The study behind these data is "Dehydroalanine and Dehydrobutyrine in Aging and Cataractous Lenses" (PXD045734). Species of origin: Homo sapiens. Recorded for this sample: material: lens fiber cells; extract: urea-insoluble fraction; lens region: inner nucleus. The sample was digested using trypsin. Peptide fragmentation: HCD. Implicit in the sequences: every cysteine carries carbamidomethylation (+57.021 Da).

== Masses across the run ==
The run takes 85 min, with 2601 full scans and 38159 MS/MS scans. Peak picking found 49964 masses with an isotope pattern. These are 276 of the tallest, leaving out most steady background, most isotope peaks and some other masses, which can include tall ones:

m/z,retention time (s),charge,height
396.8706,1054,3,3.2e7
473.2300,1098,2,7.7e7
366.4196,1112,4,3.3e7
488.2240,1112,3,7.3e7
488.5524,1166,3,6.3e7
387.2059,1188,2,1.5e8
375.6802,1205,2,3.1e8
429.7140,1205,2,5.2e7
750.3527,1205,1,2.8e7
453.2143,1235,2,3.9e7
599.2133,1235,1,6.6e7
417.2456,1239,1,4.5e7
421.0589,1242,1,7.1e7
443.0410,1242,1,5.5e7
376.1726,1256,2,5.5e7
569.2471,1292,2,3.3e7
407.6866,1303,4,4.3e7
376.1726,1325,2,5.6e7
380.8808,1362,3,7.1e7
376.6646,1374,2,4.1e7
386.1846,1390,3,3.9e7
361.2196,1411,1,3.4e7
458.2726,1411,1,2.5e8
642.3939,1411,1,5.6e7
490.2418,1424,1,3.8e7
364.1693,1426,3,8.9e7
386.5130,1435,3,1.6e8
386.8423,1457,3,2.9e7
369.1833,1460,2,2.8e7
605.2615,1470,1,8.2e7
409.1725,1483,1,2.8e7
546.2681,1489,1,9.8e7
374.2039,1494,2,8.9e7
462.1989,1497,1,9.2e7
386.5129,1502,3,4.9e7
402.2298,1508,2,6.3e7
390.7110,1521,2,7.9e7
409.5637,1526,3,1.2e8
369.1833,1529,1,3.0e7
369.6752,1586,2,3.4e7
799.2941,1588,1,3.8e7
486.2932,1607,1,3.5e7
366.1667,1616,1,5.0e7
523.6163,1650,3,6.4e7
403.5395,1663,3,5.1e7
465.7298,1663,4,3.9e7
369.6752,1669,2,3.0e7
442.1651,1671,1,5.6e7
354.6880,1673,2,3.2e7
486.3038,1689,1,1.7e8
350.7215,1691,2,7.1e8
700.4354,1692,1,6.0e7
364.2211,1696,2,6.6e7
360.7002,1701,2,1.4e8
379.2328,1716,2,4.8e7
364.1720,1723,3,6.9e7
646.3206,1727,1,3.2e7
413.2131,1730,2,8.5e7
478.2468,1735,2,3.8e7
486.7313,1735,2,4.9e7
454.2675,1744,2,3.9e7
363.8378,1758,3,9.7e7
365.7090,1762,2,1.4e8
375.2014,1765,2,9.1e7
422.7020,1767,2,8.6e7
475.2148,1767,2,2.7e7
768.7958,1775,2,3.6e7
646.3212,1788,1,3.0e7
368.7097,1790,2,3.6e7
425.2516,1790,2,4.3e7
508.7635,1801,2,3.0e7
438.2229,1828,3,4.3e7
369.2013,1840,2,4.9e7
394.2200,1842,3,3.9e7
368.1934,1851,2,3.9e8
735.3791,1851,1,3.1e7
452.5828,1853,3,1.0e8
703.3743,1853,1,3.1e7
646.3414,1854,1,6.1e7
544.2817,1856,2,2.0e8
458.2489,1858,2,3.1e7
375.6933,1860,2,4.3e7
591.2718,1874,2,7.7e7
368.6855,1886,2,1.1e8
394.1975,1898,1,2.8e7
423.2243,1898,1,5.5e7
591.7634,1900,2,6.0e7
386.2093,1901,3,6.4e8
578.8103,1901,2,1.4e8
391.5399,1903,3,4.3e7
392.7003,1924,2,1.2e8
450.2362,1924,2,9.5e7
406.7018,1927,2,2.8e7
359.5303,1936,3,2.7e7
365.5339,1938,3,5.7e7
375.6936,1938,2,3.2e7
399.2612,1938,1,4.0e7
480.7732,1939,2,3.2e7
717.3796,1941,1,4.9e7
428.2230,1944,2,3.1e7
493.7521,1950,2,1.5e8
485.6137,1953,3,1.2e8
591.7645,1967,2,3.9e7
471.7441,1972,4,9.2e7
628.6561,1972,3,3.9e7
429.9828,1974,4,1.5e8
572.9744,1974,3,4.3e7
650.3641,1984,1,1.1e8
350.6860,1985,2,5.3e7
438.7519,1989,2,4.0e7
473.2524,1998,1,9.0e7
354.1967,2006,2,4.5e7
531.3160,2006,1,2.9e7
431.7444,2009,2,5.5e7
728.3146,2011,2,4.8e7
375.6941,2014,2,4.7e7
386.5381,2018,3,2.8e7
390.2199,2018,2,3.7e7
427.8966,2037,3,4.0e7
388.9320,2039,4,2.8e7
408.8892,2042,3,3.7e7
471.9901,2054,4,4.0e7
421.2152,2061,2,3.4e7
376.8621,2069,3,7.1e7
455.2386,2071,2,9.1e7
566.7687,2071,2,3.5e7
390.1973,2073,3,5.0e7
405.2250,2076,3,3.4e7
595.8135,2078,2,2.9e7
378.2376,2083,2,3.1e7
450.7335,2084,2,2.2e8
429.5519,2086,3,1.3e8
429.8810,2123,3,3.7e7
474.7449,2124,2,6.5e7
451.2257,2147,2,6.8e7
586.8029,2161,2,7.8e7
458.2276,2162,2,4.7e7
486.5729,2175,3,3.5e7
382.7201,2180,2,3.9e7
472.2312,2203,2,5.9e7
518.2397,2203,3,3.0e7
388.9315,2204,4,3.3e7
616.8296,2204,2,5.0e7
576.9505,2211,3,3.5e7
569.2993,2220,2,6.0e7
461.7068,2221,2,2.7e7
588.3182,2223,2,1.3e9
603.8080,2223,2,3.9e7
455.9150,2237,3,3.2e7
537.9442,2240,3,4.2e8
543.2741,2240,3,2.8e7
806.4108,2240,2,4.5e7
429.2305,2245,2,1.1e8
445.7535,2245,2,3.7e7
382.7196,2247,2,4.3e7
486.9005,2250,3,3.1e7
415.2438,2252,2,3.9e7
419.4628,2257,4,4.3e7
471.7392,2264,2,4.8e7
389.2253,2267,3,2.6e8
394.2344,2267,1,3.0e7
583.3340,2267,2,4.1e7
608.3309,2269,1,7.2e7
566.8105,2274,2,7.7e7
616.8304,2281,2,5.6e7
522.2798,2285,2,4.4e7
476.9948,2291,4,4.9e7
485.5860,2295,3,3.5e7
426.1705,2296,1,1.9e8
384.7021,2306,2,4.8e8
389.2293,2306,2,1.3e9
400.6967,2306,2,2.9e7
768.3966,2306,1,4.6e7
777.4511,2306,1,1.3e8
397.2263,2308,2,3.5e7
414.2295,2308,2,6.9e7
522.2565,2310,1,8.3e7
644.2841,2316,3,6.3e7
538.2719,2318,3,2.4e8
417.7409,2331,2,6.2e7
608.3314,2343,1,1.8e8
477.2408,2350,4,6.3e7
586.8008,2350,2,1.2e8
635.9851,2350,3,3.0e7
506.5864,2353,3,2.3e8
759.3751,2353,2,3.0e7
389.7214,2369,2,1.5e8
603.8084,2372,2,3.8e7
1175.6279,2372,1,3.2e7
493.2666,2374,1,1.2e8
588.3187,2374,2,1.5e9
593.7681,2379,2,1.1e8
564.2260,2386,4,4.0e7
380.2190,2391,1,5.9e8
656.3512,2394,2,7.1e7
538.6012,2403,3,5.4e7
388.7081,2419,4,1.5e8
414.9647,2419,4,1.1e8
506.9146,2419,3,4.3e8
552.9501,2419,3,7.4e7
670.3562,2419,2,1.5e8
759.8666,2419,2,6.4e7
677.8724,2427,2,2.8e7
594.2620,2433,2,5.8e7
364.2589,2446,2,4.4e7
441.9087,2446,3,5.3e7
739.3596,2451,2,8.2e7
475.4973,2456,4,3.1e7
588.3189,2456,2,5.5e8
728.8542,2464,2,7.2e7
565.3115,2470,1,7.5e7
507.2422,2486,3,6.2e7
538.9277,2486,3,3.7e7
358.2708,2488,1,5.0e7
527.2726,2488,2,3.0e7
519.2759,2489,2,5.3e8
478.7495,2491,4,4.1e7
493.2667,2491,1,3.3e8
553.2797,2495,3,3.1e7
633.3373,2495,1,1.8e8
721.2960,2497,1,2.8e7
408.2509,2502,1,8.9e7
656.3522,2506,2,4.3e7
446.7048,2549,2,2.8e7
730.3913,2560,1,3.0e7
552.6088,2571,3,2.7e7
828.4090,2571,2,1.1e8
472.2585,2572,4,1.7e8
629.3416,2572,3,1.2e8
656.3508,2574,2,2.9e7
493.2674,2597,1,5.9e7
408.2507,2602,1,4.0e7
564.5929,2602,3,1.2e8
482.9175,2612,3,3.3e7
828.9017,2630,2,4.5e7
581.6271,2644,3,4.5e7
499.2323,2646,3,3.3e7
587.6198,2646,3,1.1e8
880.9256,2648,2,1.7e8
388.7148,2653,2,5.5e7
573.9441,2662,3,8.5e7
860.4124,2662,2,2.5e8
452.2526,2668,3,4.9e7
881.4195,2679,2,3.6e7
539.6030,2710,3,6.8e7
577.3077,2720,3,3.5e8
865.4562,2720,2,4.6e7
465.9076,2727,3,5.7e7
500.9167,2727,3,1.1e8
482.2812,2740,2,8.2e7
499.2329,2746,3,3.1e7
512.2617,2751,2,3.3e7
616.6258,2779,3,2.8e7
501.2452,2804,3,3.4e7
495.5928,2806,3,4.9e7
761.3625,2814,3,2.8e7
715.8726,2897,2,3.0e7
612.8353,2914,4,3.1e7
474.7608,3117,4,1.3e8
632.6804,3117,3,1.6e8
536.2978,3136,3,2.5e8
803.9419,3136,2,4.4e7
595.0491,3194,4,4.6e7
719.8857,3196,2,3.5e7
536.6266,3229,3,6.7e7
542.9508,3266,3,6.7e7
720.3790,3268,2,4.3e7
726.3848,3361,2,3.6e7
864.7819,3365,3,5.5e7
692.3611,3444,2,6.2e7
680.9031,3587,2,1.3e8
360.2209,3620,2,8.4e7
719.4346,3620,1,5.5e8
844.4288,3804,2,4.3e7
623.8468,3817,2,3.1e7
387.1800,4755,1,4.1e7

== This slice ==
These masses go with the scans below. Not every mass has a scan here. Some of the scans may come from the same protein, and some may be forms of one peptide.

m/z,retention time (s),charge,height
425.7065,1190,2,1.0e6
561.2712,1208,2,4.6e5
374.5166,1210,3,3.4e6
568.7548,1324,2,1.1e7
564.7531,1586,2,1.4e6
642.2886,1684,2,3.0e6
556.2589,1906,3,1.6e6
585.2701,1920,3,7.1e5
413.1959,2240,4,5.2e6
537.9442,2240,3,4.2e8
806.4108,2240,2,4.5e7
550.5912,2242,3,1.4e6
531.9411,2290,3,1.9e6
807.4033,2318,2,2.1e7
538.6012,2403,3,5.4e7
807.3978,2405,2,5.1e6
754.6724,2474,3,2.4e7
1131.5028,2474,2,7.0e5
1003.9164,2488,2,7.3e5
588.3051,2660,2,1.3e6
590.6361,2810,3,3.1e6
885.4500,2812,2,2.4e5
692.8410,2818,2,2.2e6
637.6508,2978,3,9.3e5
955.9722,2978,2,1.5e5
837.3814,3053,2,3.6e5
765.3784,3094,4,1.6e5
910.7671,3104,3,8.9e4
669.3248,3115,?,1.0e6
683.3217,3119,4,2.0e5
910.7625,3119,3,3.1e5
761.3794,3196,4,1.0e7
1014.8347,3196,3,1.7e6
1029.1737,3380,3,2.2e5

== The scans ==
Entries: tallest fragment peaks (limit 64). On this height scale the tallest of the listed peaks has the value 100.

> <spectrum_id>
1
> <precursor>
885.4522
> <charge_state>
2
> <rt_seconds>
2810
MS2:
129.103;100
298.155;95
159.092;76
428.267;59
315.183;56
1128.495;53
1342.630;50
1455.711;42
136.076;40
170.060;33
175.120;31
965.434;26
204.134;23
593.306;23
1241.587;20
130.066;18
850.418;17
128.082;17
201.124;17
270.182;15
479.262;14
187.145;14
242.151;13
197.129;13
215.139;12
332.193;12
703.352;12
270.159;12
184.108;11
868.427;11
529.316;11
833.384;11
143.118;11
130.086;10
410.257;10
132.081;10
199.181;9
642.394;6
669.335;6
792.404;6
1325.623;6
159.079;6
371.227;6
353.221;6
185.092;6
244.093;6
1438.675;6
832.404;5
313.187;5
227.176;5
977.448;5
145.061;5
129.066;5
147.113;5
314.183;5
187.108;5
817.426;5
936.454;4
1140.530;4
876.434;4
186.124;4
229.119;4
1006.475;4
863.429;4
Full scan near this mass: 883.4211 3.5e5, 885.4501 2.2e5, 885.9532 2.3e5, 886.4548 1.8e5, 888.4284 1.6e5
Annotated peaks:
y1-H2O	129.103
b2-NH3	298.155
immonium W	159.092
b3	428.267
b2	315.183
y9	1128.495
y11	1342.630
y12	1455.711
immonium Y	136.076
y8	965.434
y2	204.134
y5	593.306
y10	1241.587
y7	850.418
y4	479.262
internal-IT-CO	187.145
internal-IT-H2O	197.129
internal-IT	215.139
y3	332.193
b4	529.316
y7-NH3	833.384
y1-NH3	130.086
b3-H2O	410.257
b5	642.394
y13++	792.404
internal-DQ	244.093
y7-H2O	832.404
y1	147.113
y3-H2O	314.183
y2-NH3	187.108
parent-H2O++	876.434
y2-H2O	186.124
Hits: {"WKITIYDQENFQGK": "near certain"}
Source protein: Beta-crystallin A3 (CRYBA1, P05813)

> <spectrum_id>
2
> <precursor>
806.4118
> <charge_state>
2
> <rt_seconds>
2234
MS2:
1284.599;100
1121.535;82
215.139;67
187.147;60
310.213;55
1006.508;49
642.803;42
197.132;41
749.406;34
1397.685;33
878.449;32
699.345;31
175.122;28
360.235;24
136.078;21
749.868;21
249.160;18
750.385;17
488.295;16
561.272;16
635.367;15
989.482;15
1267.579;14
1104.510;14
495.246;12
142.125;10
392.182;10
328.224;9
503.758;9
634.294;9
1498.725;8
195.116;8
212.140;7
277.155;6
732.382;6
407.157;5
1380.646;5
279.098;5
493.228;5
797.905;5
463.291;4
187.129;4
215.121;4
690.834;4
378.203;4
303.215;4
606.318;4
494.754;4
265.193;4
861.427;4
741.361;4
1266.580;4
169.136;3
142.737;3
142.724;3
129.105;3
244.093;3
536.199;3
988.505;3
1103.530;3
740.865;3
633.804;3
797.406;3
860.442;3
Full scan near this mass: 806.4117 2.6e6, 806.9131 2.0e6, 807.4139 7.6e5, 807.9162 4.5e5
Annotated peaks:
y10	1284.599
y9	1121.535
b2	215.139
b3-H2O	310.213
y8	1006.508
y10++	642.803
y6	749.406
y11	1397.685
y7	878.449
y11++	699.345
y1	175.122
y3	360.235
immonium Y	136.078
y12++	749.868
internal-IY-CO	249.160
y4	488.295
y9++	561.272
y5	635.367
y8-NH3	989.482
y10-NH3	1267.579
y9-NH3	1104.510
y8-NH3++	495.246
internal-IYD	392.182
b3	328.224
y8++	503.758
y10-NH3++	634.294
y12	1498.725
internal-IY	277.155
y6-NH3	732.382
internal-YDQ	407.157
y11-NH3	1380.646
internal-YD	279.098
internal-TIYD	493.228
parent-NH3++	797.905
y11-NH3++	690.834
internal-TIY	378.203
y2	303.215
b5	606.318
y8-H2O++	494.754
y7-NH3	861.427
y12-NH3++	741.361
y10-H2O	1266.580
internal-DQ	244.093
internal-YDQE	536.199
y8-H2O	988.505
y9-H2O	1103.530
y12-H2O++	740.865
y10-H2O++	633.804
parent-H2O++	797.406
y7-H2O	860.442
Hits: {"ITIYDQENFQGKR": "near certain"}
Source protein: Beta-crystallin A3 (CRYBA1, P05813)

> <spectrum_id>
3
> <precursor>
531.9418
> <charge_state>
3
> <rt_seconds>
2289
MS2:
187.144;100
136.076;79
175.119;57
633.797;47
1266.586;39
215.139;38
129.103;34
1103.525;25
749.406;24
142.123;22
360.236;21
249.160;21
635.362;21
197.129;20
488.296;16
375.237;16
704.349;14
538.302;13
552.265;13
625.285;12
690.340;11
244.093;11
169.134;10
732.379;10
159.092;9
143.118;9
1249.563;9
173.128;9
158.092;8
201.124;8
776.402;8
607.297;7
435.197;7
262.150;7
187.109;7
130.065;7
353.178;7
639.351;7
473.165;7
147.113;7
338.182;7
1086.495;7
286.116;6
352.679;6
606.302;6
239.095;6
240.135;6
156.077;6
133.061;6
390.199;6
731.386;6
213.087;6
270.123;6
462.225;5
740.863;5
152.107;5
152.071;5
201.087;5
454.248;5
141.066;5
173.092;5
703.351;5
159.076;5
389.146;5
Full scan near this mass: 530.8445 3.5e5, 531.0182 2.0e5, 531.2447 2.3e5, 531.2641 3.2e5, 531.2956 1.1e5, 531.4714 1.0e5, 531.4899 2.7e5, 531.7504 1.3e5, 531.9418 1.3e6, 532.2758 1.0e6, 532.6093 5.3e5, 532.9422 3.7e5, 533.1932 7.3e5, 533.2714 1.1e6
Annotated peaks:
a2	187.144
immonium Y	136.076
y1	175.119
y10++	633.797
y10	1266.586
b2	215.139
y9	1103.525
y6	749.406
y3	360.236
y5	635.362
b2-H2O	197.129
y4	488.296
y9++	552.265
y10-NH3++	625.285
y11++	690.340
internal-EN	244.093
y6-NH3	732.379
y10-NH3	1249.563
y1-NH3	158.092
y9-NH3	1086.495
y12++	740.863
internal-YD[Dehydrated]Q	389.146
Hits: {"ITIYD[Dehydrated]QENFQGKR": "toss-up", "ITIYDQE[Dehydrated]NFQGKR": "toss-up"}
Source protein: Beta-crystallin A3 (CRYBA1, P05813)

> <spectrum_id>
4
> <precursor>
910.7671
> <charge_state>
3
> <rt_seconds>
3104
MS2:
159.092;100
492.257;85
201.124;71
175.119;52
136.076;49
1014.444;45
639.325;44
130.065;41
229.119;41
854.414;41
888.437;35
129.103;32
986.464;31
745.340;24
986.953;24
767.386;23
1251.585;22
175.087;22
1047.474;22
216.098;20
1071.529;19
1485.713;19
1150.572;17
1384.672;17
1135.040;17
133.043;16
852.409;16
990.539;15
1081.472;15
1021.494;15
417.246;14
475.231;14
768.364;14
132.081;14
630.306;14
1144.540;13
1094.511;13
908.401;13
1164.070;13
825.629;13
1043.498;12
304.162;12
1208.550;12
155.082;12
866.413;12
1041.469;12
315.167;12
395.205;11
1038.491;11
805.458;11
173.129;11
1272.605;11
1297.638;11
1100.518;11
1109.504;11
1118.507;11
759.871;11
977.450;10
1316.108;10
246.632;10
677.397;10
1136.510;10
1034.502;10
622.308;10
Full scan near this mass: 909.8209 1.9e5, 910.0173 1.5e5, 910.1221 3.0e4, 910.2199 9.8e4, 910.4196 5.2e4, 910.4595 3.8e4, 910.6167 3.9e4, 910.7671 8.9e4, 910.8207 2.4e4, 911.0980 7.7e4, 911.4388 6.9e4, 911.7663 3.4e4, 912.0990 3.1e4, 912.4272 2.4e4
Annotated peaks:
immonium W	159.092
a2	201.124
y1	175.119
immonium Y	136.076
b2	229.119
y16++	986.464
y21++	1251.585
internal-SGA	216.098
y12	1485.713
y9	1150.572
y11	1384.672
y18-H2O++	1135.040
immonium C(cam)	133.043
y8	990.539
y3	417.246
y2	304.162
y6	805.458
y10	1297.638
y16-H2O++	977.450
y22++	1316.108
y5	677.397
Hits: {"VESGAW[Oxidation]IGYEHTSFCGQQFILER": "likely"}
Source protein: Beta-crystallin A3 (CRYBA1, P05813), if the peptide is right

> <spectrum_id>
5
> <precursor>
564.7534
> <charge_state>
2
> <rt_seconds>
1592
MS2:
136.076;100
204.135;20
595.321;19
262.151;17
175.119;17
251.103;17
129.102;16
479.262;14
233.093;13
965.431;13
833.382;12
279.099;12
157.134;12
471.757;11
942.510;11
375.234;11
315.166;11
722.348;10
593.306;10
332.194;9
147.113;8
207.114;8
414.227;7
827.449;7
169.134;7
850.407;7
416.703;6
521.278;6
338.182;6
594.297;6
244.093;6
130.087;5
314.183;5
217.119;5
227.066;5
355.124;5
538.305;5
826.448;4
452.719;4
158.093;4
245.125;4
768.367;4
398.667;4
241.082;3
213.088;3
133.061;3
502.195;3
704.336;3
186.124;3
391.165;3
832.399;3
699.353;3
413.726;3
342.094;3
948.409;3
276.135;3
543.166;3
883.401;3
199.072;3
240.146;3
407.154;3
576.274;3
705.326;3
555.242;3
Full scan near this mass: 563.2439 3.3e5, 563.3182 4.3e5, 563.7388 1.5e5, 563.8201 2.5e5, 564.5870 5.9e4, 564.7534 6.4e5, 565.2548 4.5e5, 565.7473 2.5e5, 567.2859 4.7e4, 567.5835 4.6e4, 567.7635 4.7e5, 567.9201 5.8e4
Against scan 1, the neutral mass is about 641.40 Da lighter. Recurring here: that scan's y1, y2, y3, y4, y5, y7 and y8.
Annotated peaks:
immonium Y	136.076
y2	204.135
a2	251.103
y1-H2O	129.102
y4	479.262
y8	965.431
y7-NH3	833.382
b2	279.099
y3-NH3	315.166
y6	722.348
y5	593.306
y3	332.194
y1	147.113
y7	850.407
y7-H2O++	416.703
internal-DQ	244.093
y1-NH3	130.087
y3-H2O	314.183
y6-H2O	704.336
y2-H2O	186.124
internal-ENF	391.165
y7-H2O	832.399
y8-NH3	948.409
internal-FQ	276.135
b3	407.154
y5-NH3	576.274
y6-NH3	705.326
Hits: {"YDQENFQGK": "near certain"}
Source protein: Beta-crystallin A3 (CRYBA1, P05813)

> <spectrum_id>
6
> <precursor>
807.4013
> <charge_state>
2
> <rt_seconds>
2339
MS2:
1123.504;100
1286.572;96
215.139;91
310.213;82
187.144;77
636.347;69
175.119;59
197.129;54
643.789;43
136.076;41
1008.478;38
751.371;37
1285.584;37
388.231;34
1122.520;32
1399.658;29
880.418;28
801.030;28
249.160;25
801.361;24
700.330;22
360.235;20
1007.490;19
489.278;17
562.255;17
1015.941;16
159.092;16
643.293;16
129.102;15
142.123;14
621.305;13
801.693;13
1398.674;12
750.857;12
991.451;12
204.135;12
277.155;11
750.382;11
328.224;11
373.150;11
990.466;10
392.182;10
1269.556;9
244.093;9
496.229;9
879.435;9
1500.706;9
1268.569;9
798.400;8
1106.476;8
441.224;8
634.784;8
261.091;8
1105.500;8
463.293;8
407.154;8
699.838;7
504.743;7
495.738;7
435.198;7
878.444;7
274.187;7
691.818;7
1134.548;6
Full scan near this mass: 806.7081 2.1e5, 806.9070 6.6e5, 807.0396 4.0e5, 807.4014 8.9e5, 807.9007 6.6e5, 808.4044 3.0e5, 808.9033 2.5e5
Compared with scan 2, the neutral mass is about 1.98 Da heavier. Recurring here: scan 2's b2, b3, y1 and y3. Moved by the same mass, divided by the ion's charge: that scan's y6 to 751.371, y7 to 880.418, y8 to 1008.478, y8++ to 504.743, y9 to 1123.504.
Annotated peaks:
y9	1123.504
y10	1286.572
b2	215.139
b3-H2O	310.213
a2	187.144
y5	636.347
y1	175.119
b2-H2O	197.129
y10++	643.789
immonium Y	136.076
y8	1008.478
y6	751.371
y11	1399.658
y7	880.418
internal-IY-CO	249.160
y11++	700.330
y3	360.235
y4	489.278
y9++	562.255
y12++	750.857
y8-NH3	991.451
internal-IY	277.155
b3	328.224
y8-H2O	990.466
internal-IYD	392.182
internal-DQ	244.093
y8-NH3++	496.229
y12	1500.706
y9-NH3	1106.476
y10-H2O++	634.784
y9-H2O	1105.500
internal-YDQ	407.154
y8++	504.743
y8-H2O++	495.738
y11-NH3++	691.818
Hits: {"ITIYDQEN[Deamidated]FQ[Deamidated]GKR": "near certain"}
Source protein: Beta-crystallin A3 (CRYBA1, P05813)

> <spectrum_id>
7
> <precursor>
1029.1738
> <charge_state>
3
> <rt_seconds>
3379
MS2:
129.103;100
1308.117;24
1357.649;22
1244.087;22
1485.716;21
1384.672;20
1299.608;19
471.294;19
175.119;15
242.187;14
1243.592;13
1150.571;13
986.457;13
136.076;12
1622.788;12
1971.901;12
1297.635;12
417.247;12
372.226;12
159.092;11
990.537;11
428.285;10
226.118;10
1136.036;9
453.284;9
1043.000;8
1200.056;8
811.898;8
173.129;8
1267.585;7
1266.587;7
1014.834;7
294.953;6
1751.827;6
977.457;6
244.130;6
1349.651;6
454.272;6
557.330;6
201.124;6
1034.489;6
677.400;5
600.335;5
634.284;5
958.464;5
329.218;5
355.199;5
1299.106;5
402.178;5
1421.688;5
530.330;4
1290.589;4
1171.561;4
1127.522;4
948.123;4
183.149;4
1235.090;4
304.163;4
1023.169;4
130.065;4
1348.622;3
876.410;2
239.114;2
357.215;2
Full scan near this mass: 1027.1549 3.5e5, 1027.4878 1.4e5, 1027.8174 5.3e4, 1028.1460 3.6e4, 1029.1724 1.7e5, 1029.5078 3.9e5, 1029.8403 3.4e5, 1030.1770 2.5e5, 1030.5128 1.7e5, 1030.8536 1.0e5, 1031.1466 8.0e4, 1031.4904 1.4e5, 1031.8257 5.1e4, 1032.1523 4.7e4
Annotated peaks:
y22++	1308.117
y23++	1357.649
y21++ M+1	1244.087
y12	1485.716
y11	1384.672
y22-NH3++	1299.608
b4	471.294
y1	175.119
y21++	1243.592
y9	1150.571
y16++	986.457
immonium Y	136.076
y13	1622.788
y16	1971.901
y10	1297.635
y3	417.247
b3	372.226
immonium W	159.092
y8	990.537
y18++	1136.036
b4-H2O	453.284
y17++	1043.000
y20++	1200.056
y13++	811.898
a2	173.129
y14	1751.827
y16-H2O++	977.457
b4-NH3	454.272
b2	201.124
y17-NH3++	1034.489
y5	677.400
b5	600.335
b3-NH3	355.199
y22-H2O++	1299.106
internal-SGAW	402.178
y4	530.330
y19++	1171.561
y18-NH3++	1127.522
y21-NH3++	1235.090
y2	304.163
parent-H2O+++	1023.169
y23-H2O++	1348.622
y14++	876.410
internal-HT	239.114
Hits: {"SLK[Carbamyl]VESGAWIGYEHTSFCGQQFILER": "toss-up", "[Carbamyl]-SLKVESGAWIGYEHTSFCGQQFILER": "long shot"}
Source protein: Beta-crystallin A3 (CRYBA1, P05813)

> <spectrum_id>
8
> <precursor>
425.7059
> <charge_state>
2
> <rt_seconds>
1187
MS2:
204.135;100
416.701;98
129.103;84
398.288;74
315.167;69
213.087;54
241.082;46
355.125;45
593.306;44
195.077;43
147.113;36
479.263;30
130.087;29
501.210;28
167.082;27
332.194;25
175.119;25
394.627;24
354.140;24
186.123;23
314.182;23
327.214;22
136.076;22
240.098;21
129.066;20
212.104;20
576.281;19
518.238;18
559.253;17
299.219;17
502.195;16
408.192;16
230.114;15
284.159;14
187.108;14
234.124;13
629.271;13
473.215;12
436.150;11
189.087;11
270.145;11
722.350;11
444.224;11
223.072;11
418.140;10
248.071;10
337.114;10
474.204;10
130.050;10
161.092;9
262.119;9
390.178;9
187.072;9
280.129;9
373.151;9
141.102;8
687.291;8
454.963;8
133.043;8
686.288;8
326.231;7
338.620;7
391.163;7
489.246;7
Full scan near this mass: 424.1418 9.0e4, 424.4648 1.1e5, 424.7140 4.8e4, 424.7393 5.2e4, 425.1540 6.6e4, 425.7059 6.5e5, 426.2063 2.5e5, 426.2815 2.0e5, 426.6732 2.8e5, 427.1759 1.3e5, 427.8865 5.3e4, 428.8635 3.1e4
Against scan 5, the neutral mass is about 278.10 Da lighter. Shared peaks include that scan's y1, y2, y3, y4, y5 and y6.
Annotated peaks:
y2	204.135
parent-H2O++	416.701
y1-H2O	129.103
y3-NH3	315.167
b2-NH3	241.082
b3-NH3	355.125
y5	593.306
y1	147.113
y4	479.263
y1-NH3	130.087
b4-H2O	501.210
y3	332.194
b3-H2O	354.140
y2-H2O	186.123
y3-H2O	314.182
b2-H2O	240.098
y5-NH3	576.281
b4-NH3	502.195
a2	230.114
y2-NH3	187.108
internal-NF-CO	234.124
b5-H2O	629.271
y6	722.350
internal-NF	262.119
internal-NFQ	390.178
internal-ENF-H2O	373.151
b6-H2O	686.288
internal-ENF	391.163
Hits: {"QENFQGK": "near certain"}
Source protein: Beta-crystallin A3 (CRYBA1, P05813)

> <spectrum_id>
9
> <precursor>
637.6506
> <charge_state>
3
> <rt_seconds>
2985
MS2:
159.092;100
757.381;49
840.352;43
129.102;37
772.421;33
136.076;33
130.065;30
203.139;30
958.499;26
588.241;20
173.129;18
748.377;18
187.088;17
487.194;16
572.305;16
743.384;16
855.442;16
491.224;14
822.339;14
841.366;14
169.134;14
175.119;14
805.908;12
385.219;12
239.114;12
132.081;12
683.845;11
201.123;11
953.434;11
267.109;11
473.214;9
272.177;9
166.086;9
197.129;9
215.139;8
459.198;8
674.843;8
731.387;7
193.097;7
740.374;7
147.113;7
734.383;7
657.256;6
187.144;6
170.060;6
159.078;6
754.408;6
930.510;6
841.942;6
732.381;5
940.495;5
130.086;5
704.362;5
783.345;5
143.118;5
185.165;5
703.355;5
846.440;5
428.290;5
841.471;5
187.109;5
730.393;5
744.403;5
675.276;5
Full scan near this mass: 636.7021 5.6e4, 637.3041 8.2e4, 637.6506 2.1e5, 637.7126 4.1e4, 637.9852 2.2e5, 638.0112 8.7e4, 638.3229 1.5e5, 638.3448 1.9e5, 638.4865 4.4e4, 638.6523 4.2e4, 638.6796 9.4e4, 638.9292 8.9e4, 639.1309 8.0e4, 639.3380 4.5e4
Annotated peaks:
immonium W	159.092
y7	840.352
b8	772.421
immonium Y	136.076
b9	958.499
a2	173.129
internal-GYEH	487.194
y4	491.224
y7-H2O	822.339
b2	201.123
y8	953.434
y4-H2O	473.214
y1	166.086
b8-H2O	754.408
a9	930.510
b9-H2O	940.495
b4	428.290
Hits: {"SLKVESGAWIGYEHTSF": "near certain"}
Source protein: Beta-crystallin A3 (CRYBA1, P05813)

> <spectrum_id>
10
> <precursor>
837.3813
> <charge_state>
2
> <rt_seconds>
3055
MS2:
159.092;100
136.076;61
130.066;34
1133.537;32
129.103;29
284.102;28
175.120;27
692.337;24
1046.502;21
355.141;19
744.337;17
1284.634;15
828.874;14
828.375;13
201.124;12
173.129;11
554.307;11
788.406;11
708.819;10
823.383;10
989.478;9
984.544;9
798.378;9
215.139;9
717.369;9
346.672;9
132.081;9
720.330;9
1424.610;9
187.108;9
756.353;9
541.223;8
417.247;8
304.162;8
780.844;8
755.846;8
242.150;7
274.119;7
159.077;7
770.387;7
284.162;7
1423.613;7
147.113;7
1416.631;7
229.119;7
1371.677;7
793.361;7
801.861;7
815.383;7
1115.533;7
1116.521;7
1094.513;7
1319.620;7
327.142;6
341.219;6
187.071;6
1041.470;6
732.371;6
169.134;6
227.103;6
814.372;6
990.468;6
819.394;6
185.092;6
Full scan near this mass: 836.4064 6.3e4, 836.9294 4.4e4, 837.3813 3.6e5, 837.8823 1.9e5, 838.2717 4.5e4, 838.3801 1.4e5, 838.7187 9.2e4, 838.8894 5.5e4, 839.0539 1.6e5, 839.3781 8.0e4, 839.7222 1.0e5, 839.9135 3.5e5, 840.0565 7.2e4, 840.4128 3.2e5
Annotated peaks:
immonium W	159.092
immonium Y	136.076
y10	1133.537
b2	284.102
y1	175.120
y9	1046.502
b3	355.141
y13++	744.337
parent-NH3++	828.874
parent-H2O++	828.375
y4	554.307
y6	788.406
y8	989.478
y5	717.369
b4	541.223
y3	417.247
y2	304.162
internal-WS	274.119
y6-H2O	770.387
y10-H2O	1115.533
y10-NH3	1116.521
y11	1319.620
a3	327.142
Hits: {"WD[Dehydrated]AWSGSNAYHIER": "very likely"}
Source protein: Beta-crystallin A3 (CRYBA1, P05813)

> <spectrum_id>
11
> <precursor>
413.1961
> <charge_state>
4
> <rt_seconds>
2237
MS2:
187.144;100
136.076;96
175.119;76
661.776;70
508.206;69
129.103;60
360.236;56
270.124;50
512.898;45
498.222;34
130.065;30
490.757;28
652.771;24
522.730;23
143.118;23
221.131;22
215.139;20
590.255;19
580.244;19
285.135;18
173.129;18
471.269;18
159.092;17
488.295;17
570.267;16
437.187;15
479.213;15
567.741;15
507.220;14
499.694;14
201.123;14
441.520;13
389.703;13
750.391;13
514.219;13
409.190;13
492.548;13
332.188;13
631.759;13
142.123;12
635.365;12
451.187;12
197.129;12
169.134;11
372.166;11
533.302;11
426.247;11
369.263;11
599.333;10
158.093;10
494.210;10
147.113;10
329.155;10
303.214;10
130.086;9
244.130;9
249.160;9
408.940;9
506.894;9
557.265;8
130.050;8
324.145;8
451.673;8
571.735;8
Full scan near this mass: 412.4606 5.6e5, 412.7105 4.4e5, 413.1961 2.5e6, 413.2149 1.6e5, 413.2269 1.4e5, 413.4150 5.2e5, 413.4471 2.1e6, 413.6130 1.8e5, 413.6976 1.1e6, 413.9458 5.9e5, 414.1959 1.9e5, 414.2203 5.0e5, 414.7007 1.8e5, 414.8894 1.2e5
Relative to scan 2, the neutral mass is about 37.95 Da heavier. The peaks in common include that scan's b2, y1, y2, y3, y4 and y5. Shifted by that mass, divided by the ion's charge: scan 2's y9++ to 580.244, y10++ to 661.776.
Annotated peaks:
a2	187.144
immonium Y	136.076
y1	175.119
y10++	661.776
y3	360.236
y12+++	512.898
y10-H2O++	652.771
b2	215.139
y9++	580.244
y4-NH3	471.269
y4	488.295
y11+++	479.213
y10+++	441.520
parent-NH3++++ M+1	409.190
y5	635.365
b2-H2O	197.129
y1-NH3	158.093
y2	303.214
parent-NH3++++	408.940
y9-NH3++	571.735
Hits: {"ITIYDQENFQGKR, carrying a calcium ion in place of two protons (+37.947 Da) at an undetermined site": "very likely"}
Source protein: Beta-crystallin A3 (CRYBA1, P05813)

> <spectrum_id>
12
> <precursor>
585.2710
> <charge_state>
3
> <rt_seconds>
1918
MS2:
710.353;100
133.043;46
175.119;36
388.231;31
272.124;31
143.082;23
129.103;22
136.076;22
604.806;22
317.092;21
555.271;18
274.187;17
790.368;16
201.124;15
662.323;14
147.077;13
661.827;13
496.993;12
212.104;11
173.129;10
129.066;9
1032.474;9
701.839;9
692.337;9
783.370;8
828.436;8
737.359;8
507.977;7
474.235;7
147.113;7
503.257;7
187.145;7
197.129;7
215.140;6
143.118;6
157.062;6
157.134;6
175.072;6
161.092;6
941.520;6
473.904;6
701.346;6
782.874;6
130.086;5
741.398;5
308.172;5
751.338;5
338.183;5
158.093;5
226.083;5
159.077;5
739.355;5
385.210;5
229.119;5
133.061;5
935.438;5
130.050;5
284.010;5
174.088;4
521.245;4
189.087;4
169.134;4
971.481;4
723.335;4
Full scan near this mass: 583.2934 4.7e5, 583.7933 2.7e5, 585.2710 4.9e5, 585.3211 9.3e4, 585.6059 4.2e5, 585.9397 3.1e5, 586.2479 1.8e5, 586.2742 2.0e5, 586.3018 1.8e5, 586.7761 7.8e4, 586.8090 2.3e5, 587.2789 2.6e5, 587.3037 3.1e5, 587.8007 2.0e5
Annotated peaks:
y12++	710.353
immonium C(cam)	133.043
y1	175.119
y3	388.231
y10++	604.806
b3-H2O	317.092
y9++	555.271
y2	274.187
y13++	790.368
y11++ M+1	662.323
a2	147.077
y11++	661.827
internal-PN	212.104
y12-NH3++	701.839
y6	737.359
y12+++ M+1	474.235
y4	503.257
b2-H2O	157.062
b2	175.072
y12+++	473.904
y12-H2O++	701.346
y1-NH3	158.093
Hits: {"SSCPNVSERSFDNVR": "near certain"}
Source protein: Beta-crystallin A3 (CRYBA1, P05813)

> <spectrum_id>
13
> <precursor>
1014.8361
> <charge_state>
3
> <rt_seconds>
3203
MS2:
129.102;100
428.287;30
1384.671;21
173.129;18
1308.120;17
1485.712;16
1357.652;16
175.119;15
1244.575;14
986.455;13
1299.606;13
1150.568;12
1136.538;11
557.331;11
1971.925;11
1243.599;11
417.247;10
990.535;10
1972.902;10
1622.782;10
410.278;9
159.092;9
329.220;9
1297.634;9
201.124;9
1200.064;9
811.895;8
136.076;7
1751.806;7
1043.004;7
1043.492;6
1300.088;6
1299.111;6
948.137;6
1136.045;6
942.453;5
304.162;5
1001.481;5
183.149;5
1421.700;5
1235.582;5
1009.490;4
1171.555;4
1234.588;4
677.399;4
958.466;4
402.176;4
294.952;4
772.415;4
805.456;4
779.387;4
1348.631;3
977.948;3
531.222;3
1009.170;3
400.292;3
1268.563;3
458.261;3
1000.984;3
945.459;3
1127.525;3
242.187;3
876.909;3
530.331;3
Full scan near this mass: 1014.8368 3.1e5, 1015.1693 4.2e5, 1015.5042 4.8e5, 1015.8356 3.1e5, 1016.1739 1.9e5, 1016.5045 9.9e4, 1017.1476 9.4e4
Relative to scan 9, this peptide measures about 1131.56 Da heavier. Recurring here: that scan's b2, b4 and b8. Moved by the same mass: that scan's y1 to 1297.634 (y10 here), y4 to 1622.782 (y13 here), y7 to 1971.925 (y16 here).
Annotated peaks:
b4	428.287
y11	1384.671
a2	173.129
y22++	1308.120
y12	1485.712
y23++	1357.652
y1	175.119
y16++	986.455
y22-NH3++	1299.606
y9	1150.568
y18++ M+1	1136.538
b5	557.331
y16	1971.925
y21++	1243.599
y3	417.247
y8	990.535
y13	1622.782
b4-H2O	410.278
immonium W	159.092
b3	329.220
y10	1297.634
b2	201.124
y20++	1200.064
y13++	811.895
immonium Y	136.076
y14	1751.806
y17++	1043.004
y22-H2O++	1299.111
y18++	1136.045
y2	304.162
y24++	1421.700
y19++	1171.555
y21-H2O++	1234.588
y5	677.399
internal-SGAW	402.176
b8	772.415
y6	805.456
b14++	779.387
y23-H2O++	1348.631
y16-NH3++	977.948
internal-YEHT	531.222
parent-NH3+++	1009.170
a4	400.292
y7-H2O++	458.261
y18-NH3++	1127.525
internal-LK	242.187
y4	530.331
Hits: {"SLKVESGAWIGYEHTSFCGQQFILER": "near certain"}
Source protein: Beta-crystallin A3 (CRYBA1, P05813)

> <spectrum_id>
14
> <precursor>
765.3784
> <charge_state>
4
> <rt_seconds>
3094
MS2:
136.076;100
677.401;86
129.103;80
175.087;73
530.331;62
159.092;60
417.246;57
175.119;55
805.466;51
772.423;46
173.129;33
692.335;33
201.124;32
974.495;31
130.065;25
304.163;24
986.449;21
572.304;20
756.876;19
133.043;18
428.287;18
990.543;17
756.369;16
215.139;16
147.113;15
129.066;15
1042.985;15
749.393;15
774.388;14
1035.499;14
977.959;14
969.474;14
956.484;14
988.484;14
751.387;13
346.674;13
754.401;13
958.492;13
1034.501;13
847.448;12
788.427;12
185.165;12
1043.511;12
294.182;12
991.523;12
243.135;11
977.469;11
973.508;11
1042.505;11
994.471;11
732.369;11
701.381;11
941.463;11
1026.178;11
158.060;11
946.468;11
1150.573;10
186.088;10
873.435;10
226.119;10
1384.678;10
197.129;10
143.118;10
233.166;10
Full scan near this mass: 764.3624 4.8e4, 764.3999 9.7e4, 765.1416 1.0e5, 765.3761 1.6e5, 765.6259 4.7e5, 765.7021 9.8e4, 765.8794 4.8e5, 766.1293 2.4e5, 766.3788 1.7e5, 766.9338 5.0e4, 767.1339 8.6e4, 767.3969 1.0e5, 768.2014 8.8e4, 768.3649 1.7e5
Relative to scan 13, this peptide measures about 16.00 Da heavier. Recurring here: scan 13's y4, y5, y6, y8, y9, y11, y16++ and y17++.
Annotated peaks:
immonium Y	136.076
y5	677.401
y4	530.331
immonium W	159.092
y3	417.246
y1	175.119
y6	805.466
b8	772.423
a2	173.129
b2	201.124
b9	974.495
y2	304.163
y16++	986.449
immonium C(cam)	133.043
b4	428.287
y8	990.543
internal-LE-CO	215.139
internal-GA	129.066
y17++	1042.985
b9-H2O	956.484
b8-H2O	754.401
y6-NH3	788.427
internal-LE	243.135
y8-NH3	973.508
b7	701.381
y9	1150.573
internal-GQ	186.088
y11	1384.678
Hits: {"SLKVESGAW[Oxidation]IGYEHTSFCGQQFILER": "very likely"}
Source protein: Beta-crystallin A3 (CRYBA1, P05813)

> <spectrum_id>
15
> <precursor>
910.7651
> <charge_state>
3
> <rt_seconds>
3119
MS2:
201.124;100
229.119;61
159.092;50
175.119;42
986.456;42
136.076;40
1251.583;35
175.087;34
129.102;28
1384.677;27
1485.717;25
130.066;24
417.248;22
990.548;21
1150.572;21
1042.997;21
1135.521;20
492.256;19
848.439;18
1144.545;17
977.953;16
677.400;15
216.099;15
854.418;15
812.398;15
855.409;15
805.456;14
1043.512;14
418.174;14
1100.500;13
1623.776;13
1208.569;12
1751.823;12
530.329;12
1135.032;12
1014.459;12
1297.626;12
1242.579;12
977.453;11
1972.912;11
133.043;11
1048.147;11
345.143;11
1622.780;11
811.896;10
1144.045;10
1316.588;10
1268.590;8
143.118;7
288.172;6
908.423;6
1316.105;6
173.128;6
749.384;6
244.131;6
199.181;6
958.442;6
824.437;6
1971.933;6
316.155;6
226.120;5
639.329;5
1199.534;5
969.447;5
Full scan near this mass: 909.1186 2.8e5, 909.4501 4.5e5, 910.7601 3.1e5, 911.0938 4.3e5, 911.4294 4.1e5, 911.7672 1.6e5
Relative to scan 14, the neutral mass is about 328.21 Da lighter. The peaks in common include scan 14's y4, y5, y6, y8, y9, y11, y16++ and y17++.
Annotated peaks:
a2	201.124
b2	229.119
immonium W	159.092
y1	175.119
y16++	986.456
immonium Y	136.076
y21++	1251.583
y11	1384.677
y12	1485.717
y3	417.248
y8	990.548
y9	1150.572
y17++	1042.997
y18-NH3++	1135.521
y18++ M+1	1144.545
y16-NH3++	977.953
y5	677.400
internal-SGA	216.099
y13++ M+1	812.398
y6	805.456
internal-SGAW[Oxidation]	418.174
y13 M+1	1623.776
y14	1751.823
y4	530.329
y18-H2O++	1135.032
y10	1297.626
y21-H2O++	1242.579
y16-H2O++	977.453
immonium C(cam)	133.043
internal-ESGA	345.143
y13	1622.780
y13++	811.896
y18++	1144.045
y22++	1316.105
y16	1971.933
b3	316.155
y20-NH3++	1199.534
Hits: {"VESGAW[Oxidation]IGYEHTSFCGQQFILER": "very likely"}
Source protein: Beta-crystallin A3 (CRYBA1, P05813)

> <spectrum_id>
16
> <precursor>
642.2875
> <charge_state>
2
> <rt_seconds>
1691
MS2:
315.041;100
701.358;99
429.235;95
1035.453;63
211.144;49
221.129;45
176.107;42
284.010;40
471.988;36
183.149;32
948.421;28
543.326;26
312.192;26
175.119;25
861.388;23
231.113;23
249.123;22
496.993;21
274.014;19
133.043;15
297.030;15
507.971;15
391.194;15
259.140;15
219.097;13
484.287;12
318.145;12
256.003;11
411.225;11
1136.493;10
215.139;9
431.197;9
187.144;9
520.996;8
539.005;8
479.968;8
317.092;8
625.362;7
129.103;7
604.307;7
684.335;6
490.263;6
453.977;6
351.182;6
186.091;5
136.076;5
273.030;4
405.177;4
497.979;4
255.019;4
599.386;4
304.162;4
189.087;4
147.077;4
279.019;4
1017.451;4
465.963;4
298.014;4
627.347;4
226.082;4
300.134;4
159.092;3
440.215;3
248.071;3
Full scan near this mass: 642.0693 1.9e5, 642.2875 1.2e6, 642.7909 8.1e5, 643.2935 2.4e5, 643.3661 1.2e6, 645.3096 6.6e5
Annotated peaks:
y6	701.358
y9	1035.453
a2	221.129
y8	948.421
y1	175.119
y7	861.388
b2-H2O	231.113
b2	249.123
immonium C(cam)	133.043
y3	391.194
b3-H2O	318.145
y10	1136.493
y7++	431.197
y5	604.307
y6-NH3	684.335
y4	490.263
y6++	351.182
b4-H2O	405.177
y2	304.162
y9-H2O	1017.451
Hits: {"FTSSCPNVSER": "near certain"}
Source protein: Beta-crystallin A3 (CRYBA1, P05813)

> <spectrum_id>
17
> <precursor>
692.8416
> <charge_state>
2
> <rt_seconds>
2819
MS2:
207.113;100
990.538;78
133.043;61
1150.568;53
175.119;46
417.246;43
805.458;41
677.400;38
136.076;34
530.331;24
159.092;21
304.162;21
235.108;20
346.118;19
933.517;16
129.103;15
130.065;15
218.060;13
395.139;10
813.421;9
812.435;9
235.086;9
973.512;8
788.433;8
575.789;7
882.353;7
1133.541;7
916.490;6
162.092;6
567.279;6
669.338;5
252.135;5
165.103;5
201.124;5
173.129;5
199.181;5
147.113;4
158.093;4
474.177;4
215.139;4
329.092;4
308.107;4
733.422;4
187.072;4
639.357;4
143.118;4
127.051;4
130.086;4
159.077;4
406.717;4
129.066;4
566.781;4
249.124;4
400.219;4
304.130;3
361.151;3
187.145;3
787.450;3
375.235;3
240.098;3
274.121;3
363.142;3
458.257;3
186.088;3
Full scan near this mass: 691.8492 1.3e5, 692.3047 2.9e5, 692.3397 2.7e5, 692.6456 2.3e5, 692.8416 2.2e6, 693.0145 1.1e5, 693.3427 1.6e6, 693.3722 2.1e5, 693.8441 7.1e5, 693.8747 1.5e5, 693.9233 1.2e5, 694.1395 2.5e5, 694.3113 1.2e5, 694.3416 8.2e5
Against scan 13, the neutral mass is about 1657.82 Da lighter. The peaks in common include scan 13's y1, y2, y3, y4, y5, y6, y8 and y9.
Annotated peaks:
a2	207.113
y8	990.538
immonium C(cam)	133.043
y9	1150.568
y1	175.119
y3	417.246
y6	805.458
y5	677.400
y4	530.331
y2	304.162
b2	235.108
internal-CGQ	346.118
y7	933.517
internal-CG	218.060
b3	395.139
y8-NH3	973.512
y6-NH3	788.433
y9++	575.789
y9-NH3	1133.541
y7-NH3	916.490
y9-NH3++	567.279
y1-NH3	158.093
internal-CGQQ	474.177
internal-FC	308.107
y9-H2O++	566.781
y3-NH3	400.219
y6-H2O	787.450
y7-H2O++	458.257
internal-GQ	186.088
Hits: {"SFCGQQFILER": "near certain"}
Source protein: Beta-crystallin A3 (CRYBA1, P05813)

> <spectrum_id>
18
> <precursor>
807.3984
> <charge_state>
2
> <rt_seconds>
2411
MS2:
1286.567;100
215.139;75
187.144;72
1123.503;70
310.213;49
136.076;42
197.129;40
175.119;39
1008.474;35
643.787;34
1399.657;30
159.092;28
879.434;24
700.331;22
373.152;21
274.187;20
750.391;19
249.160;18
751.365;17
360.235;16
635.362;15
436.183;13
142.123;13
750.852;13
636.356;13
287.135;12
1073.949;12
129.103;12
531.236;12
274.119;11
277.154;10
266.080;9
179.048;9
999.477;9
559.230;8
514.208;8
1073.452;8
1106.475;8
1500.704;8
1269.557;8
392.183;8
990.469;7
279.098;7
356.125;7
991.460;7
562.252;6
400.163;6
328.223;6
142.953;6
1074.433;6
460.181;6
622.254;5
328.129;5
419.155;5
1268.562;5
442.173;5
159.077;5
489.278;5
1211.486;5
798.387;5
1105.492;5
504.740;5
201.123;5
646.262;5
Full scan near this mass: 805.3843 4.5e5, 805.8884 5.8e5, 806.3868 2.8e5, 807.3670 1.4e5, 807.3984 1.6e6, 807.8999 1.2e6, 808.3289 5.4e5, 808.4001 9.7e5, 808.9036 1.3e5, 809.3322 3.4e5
The same precursor as scan 6. A modification may sit on another residue here, which would move the fragments between the two sites. Shared peaks include scan 6's y9, y9++, y10, y10++, y11, y11++, y12 and y12++.
Annotated peaks:
y10	1286.567
b2	215.139
a2	187.144
y9	1123.503
b3-H2O	310.213
immonium Y	136.076
b2-H2O	197.129
y1	175.119
y8	1008.474
y10++	643.787
y11	1399.657
y7	879.434
y11++	700.331
y6	750.391
internal-IY-CO	249.160
y3	360.235
y12++	750.852
y5	636.356
internal-IY	277.154
y9-NH3	1106.475
y12	1500.704
y10-H2O M+1	1269.557
internal-IYD	392.183
y8-H2O	990.469
internal-YD	279.098
y8-NH3	991.460
y9++	562.252
b3	328.223
y10-H2O	1268.562
y4	489.278
parent-H2O++	798.387
y9-H2O	1105.492
y8++	504.740
Hits: {"ITIYDQ[Deamidated]ENFQ[Deamidated]GKR": "very likely", "ITIYDQ[Deamidated]EN[Deamidated]FQGKR": "long shot"}
Source protein: Beta-crystallin A3 (CRYBA1, P05813)

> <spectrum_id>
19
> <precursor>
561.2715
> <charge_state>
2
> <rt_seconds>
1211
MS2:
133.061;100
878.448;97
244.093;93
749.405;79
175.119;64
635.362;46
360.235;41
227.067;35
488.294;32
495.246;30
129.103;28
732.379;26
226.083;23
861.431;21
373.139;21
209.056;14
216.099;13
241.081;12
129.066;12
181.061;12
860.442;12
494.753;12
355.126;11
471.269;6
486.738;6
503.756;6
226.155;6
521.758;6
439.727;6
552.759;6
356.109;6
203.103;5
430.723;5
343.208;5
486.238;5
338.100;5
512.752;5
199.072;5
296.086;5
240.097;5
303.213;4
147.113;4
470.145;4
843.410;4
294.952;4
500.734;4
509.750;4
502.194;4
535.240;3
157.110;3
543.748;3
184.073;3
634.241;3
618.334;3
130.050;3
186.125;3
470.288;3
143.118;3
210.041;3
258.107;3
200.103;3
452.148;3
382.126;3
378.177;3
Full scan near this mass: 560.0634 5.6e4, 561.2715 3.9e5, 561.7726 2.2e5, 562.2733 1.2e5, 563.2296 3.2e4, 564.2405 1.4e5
Relative to scan 2, the neutral mass is about 490.28 Da lighter. Recurring here: scan 2's y1, y2, y3, y4, y5, y6, y7 and y8++.
Annotated peaks:
y7	878.448
b2	244.093
y6	749.405
y1	175.119
y5	635.362
y3	360.235
b2-NH3	227.067
y4	488.294
y8-NH3++	495.246
y6-NH3	732.379
b2-H2O	226.083
b3	373.139
a2	216.099
y7-H2O	860.442
y8-H2O++	494.753
b3-H2O	355.126
y4-NH3	471.269
y8++	503.756
y7++	439.727
parent-NH3++	552.759
b3-NH3	356.109
y7-H2O++	430.723
y3-NH3	343.208
internal-QE-H2O	240.097
y2	303.213
b5	634.241
y5-NH3	618.334
internal-GK	186.125
internal-QE	258.107
Hits: {"DQENFQGKR": "near certain"}
Source protein: Beta-crystallin A3 (CRYBA1, P05813)

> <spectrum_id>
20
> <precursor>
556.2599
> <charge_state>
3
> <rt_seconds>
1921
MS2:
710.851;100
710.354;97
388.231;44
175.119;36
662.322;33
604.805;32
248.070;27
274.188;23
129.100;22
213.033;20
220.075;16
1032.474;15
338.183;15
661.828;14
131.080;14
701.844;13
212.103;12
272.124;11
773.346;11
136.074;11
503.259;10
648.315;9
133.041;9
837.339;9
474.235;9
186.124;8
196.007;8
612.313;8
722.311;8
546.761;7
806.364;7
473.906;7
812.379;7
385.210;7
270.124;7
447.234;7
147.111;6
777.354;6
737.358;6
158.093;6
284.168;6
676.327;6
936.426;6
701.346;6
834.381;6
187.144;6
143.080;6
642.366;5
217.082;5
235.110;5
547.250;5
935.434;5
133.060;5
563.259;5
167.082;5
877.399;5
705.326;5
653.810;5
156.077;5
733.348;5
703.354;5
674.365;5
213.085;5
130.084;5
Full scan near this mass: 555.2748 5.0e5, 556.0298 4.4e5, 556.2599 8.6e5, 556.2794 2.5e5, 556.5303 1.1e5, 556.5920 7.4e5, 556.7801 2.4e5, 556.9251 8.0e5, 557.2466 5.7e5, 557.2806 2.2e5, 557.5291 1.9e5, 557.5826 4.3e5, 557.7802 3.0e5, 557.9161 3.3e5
Relative to scan 12, the neutral mass is about 87.03 Da lighter. Recurring here: that scan's y2, y3, y4, y6, y10++, y11++, y12++ and y12+++.
Annotated peaks:
y12++ M+1	710.851
y12++	710.354
y3	388.231
y1	175.119
y10++	604.805
b2	248.070
y2	274.188
a2	220.075
y11++	661.828
y12-NH3++	701.844
internal-PN	212.103
y4	503.259
y9-NH3++	546.761
y12+++	473.906
y7++	447.234
y6	737.358
y1-NH3	158.093
y12-H2O++	701.346
internal-SE	217.082
internal-SF	235.110
Hits: {"SCPNVSERSFDNVR": "near certain"}
Source protein: Beta-crystallin A3 (CRYBA1, P05813)

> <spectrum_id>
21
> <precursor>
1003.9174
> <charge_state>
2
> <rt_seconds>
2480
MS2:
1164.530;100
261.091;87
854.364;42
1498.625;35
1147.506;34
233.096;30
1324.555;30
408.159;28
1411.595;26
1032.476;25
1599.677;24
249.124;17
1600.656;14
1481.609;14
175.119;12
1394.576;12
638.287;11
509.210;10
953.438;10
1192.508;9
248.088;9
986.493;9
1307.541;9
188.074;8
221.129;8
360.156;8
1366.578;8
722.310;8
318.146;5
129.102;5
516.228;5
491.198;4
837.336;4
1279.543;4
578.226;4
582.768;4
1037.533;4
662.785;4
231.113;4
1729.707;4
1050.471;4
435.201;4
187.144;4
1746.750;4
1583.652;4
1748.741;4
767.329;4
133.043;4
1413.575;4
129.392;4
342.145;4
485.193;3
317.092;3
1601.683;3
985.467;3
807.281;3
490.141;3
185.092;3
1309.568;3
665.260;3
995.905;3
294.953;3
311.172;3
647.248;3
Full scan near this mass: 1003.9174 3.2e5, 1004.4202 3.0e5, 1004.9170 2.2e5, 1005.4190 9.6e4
Annotated peaks:
y10	1164.530
b2	261.091
y7	854.364
y13	1498.625
y10-NH3	1147.506
a2	233.096
y11	1324.555
b3	408.159
y12	1411.595
y14	1599.677
internal-FT	249.124
y13-NH3	1481.609
y12-NH3	1394.576
y5	638.287
b4	509.210
y8	953.438
y2	248.088
y11-NH3	1307.541
internal-FT-CO	221.129
b4-H2O	491.198
y7-NH3	837.336
b5-H2O	578.226
y10++	582.768
y11++	662.785
internal-FT-H2O	231.113
y15-NH3	1729.707
y15	1746.750
y6	767.329
immonium C(cam)	133.043
b6-H2O	665.260
internal-PNV	311.172
Hits: {"MEFTSSCPNVSERSFDN": "near certain"}
Source protein: Beta-crystallin A3 (CRYBA1, P05813)

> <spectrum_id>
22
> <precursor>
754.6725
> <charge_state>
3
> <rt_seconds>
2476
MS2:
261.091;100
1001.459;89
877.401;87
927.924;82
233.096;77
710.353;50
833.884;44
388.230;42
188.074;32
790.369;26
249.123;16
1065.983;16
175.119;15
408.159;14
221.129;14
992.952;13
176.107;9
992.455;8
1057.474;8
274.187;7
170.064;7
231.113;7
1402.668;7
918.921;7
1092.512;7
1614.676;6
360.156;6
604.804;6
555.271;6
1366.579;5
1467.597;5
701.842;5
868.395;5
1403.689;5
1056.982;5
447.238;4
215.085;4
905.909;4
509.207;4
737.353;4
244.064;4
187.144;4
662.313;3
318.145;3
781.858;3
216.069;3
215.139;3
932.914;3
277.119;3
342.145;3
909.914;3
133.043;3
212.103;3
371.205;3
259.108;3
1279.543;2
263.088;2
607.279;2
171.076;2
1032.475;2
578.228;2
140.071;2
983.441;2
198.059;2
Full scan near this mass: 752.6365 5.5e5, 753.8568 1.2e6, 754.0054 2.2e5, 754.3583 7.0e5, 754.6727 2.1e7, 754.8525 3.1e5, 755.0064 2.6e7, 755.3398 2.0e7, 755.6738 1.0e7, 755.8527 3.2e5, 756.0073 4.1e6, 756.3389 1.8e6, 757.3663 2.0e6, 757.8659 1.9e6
Compared with scan 21, this peptide measures about 255.18 Da heavier. Recurring here: scan 21's b2, b3 and b4. Shifted by that mass, divided by the ion's charge: that scan's y10++ to 710.353 (y12++ here), y11++ to 790.369 (y13++ here).
Annotated peaks:
b2	261.091
y17++	1001.459
y15++	877.401
y16++	927.924
a2	233.096
y12++	710.353
y14++	833.884
y3	388.230
y13++	790.369
internal-FT	249.123
y18++	1065.983
y1	175.119
b3	408.159
internal-FT-CO	221.129
y17-NH3++	992.952
y17-H2O++	992.455
y18-NH3++	1057.474
y2	274.187
internal-FT-H2O	231.113
y12-NH3	1402.668
y16-H2O++	918.921
y9-NH3	1092.512
y10++	604.804
y9++	555.271
y12-NH3++	701.842
y15-H2O++	868.395
y18-H2O++	1056.982
y7++	447.238
b4	509.207
y6	737.353
y13-NH3++	781.858
internal-EF	277.119
immonium C(cam)	133.043
internal-PN	212.103
y3-NH3	371.205
internal-EF-H2O	259.108
b5-H2O	578.228
Hits: {"MEFTSSCPNVSERSFDNVR": "near certain"}
Source protein: Beta-crystallin A3 (CRYBA1, P05813)

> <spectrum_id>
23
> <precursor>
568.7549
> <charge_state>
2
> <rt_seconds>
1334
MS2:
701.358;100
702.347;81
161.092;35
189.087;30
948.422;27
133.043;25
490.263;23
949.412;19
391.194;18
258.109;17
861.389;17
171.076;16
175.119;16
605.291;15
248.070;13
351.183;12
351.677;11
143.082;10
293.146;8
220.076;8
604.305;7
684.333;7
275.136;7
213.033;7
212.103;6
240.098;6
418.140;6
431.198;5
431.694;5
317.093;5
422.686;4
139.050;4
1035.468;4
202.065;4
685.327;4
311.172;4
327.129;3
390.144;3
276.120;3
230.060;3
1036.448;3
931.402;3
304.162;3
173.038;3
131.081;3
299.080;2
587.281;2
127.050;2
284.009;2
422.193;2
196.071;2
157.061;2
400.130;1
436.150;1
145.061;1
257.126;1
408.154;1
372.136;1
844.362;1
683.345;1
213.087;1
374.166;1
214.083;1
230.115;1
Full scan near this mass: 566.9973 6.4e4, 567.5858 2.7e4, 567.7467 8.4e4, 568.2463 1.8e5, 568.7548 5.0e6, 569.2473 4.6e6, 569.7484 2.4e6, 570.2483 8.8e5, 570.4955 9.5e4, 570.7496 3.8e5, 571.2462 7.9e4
Relative to scan 16, this peptide measures about 147.07 Da lighter. Recurring here: that scan's y3, y4, y5, y6, y6++, y7, y7++ and y8.
Annotated peaks:
y6	701.358
a2	161.092
b2	189.087
y8	948.422
immonium C(cam)	133.043
y4	490.263
y3	391.194
b3-H2O	258.109
y7	861.389
b2-H2O	171.076
y1	175.119
internal-SC	248.070
y6++	351.183
internal-SC-CO	220.076
y5	604.305
y6-NH3	684.333
internal-PN	212.103
b4-H2O	418.140
y7++	431.198
y7-NH3++	422.686
internal-PNV	311.172
b3	276.120
internal-SC-H2O	230.060
y8-NH3	931.402
y2	304.162
y5-NH3	587.281
y7-H2O++	422.193
b4	436.150
a4	408.154
internal-CPN	372.136
y7-NH3	844.362
y6-H2O	683.345
y3-NH3	374.166
Hits: {"TSSCPNVSER": "near certain"}
Source protein: Beta-crystallin A3 (CRYBA1, P05813)

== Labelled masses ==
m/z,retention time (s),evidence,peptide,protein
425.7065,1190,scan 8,QENFQGK,CRYBA1
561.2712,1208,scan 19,DQENFQGKR,CRYBA1
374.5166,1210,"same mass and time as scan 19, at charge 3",DQENFQGKR,CRYBA1
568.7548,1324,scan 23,TSSCPNVSER,CRYBA1
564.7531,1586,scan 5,YDQENFQGK,CRYBA1
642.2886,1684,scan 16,FTSSCPNVSER,CRYBA1
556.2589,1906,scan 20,SCPNVSERSFDNVR,CRYBA1
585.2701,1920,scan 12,SSCPNVSERSFDNVR,CRYBA1
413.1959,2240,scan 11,ITIYDQENFQGKR with a calcium ion in place of two protons (+37.947 Da) (unlocalised),CRYBA1
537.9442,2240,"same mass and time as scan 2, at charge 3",ITIYDQENFQGKR,CRYBA1
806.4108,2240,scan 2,ITIYDQENFQGKR,CRYBA1
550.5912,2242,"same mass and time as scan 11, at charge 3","ITIYDQENFQGKR plus a calcium ion in place of two protons (+37.947 Da), site not determined",CRYBA1
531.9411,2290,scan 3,ITIYD[Dehydrated]QENFQGKR (site uncertain),CRYBA1
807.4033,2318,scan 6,ITIYDQEN[Deamidated]FQ[Deamidated]GKR,CRYBA1
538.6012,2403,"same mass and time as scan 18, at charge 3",ITIYDQ[Deamidated]ENFQ[Deamidated]GKR (site uncertain),CRYBA1
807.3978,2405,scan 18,ITIYDQ[Deamidated]ENFQ[Deamidated]GKR (site uncertain),CRYBA1
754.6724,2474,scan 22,MEFTSSCPNVSERSFDNVR,CRYBA1
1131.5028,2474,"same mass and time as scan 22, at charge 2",MEFTSSCPNVSERSFDNVR,CRYBA1
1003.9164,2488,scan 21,MEFTSSCPNVSERSFDN,CRYBA1
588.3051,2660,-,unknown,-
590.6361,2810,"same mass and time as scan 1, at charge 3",WKITIYDQENFQGK,CRYBA1
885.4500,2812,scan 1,WKITIYDQENFQGK,CRYBA1
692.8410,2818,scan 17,SFCGQQFILER,CRYBA1
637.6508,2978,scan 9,SLKVESGAWIGYEHTSF,CRYBA1
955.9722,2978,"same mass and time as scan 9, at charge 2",SLKVESGAWIGYEHTSF,CRYBA1
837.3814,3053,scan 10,WD[Dehydrated]AWSGSNAYHIER,CRYBA1
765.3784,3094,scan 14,SLKVESGAW[Oxidation]IGYEHTSFCGQQFILER,CRYBA1
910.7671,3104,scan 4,VESGAW[Oxidation]IGYEHTSFCGQQFILER (uncertain),"CRYBA1, if the peptide is right"
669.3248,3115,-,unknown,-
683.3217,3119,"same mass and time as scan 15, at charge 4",VESGAW[Oxidation]IGYEHTSFCGQQFILER,CRYBA1
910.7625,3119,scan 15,VESGAW[Oxidation]IGYEHTSFCGQQFILER,CRYBA1
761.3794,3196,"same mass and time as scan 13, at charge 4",SLKVESGAWIGYEHTSFCGQQFILER,CRYBA1
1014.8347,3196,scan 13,SLKVESGAWIGYEHTSFCGQQFILER,CRYBA1
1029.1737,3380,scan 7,SLK[Carbamyl]VESGAWIGYEHTSFCGQQFILER (site uncertain),CRYBA1

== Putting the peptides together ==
- Scans 1, 2, 3, 5, 6, 7, 8, 9, 10, 11, 12, 13, 14, 15, 16, 17, 18, 19, 20, 21, 22 and 23: 16 peptides of Beta-crystallin A3 (CRYBA1, P05813). These scans cover residues 31-90 and 96-109 of its 215 residues. Scan 4 may belong here too.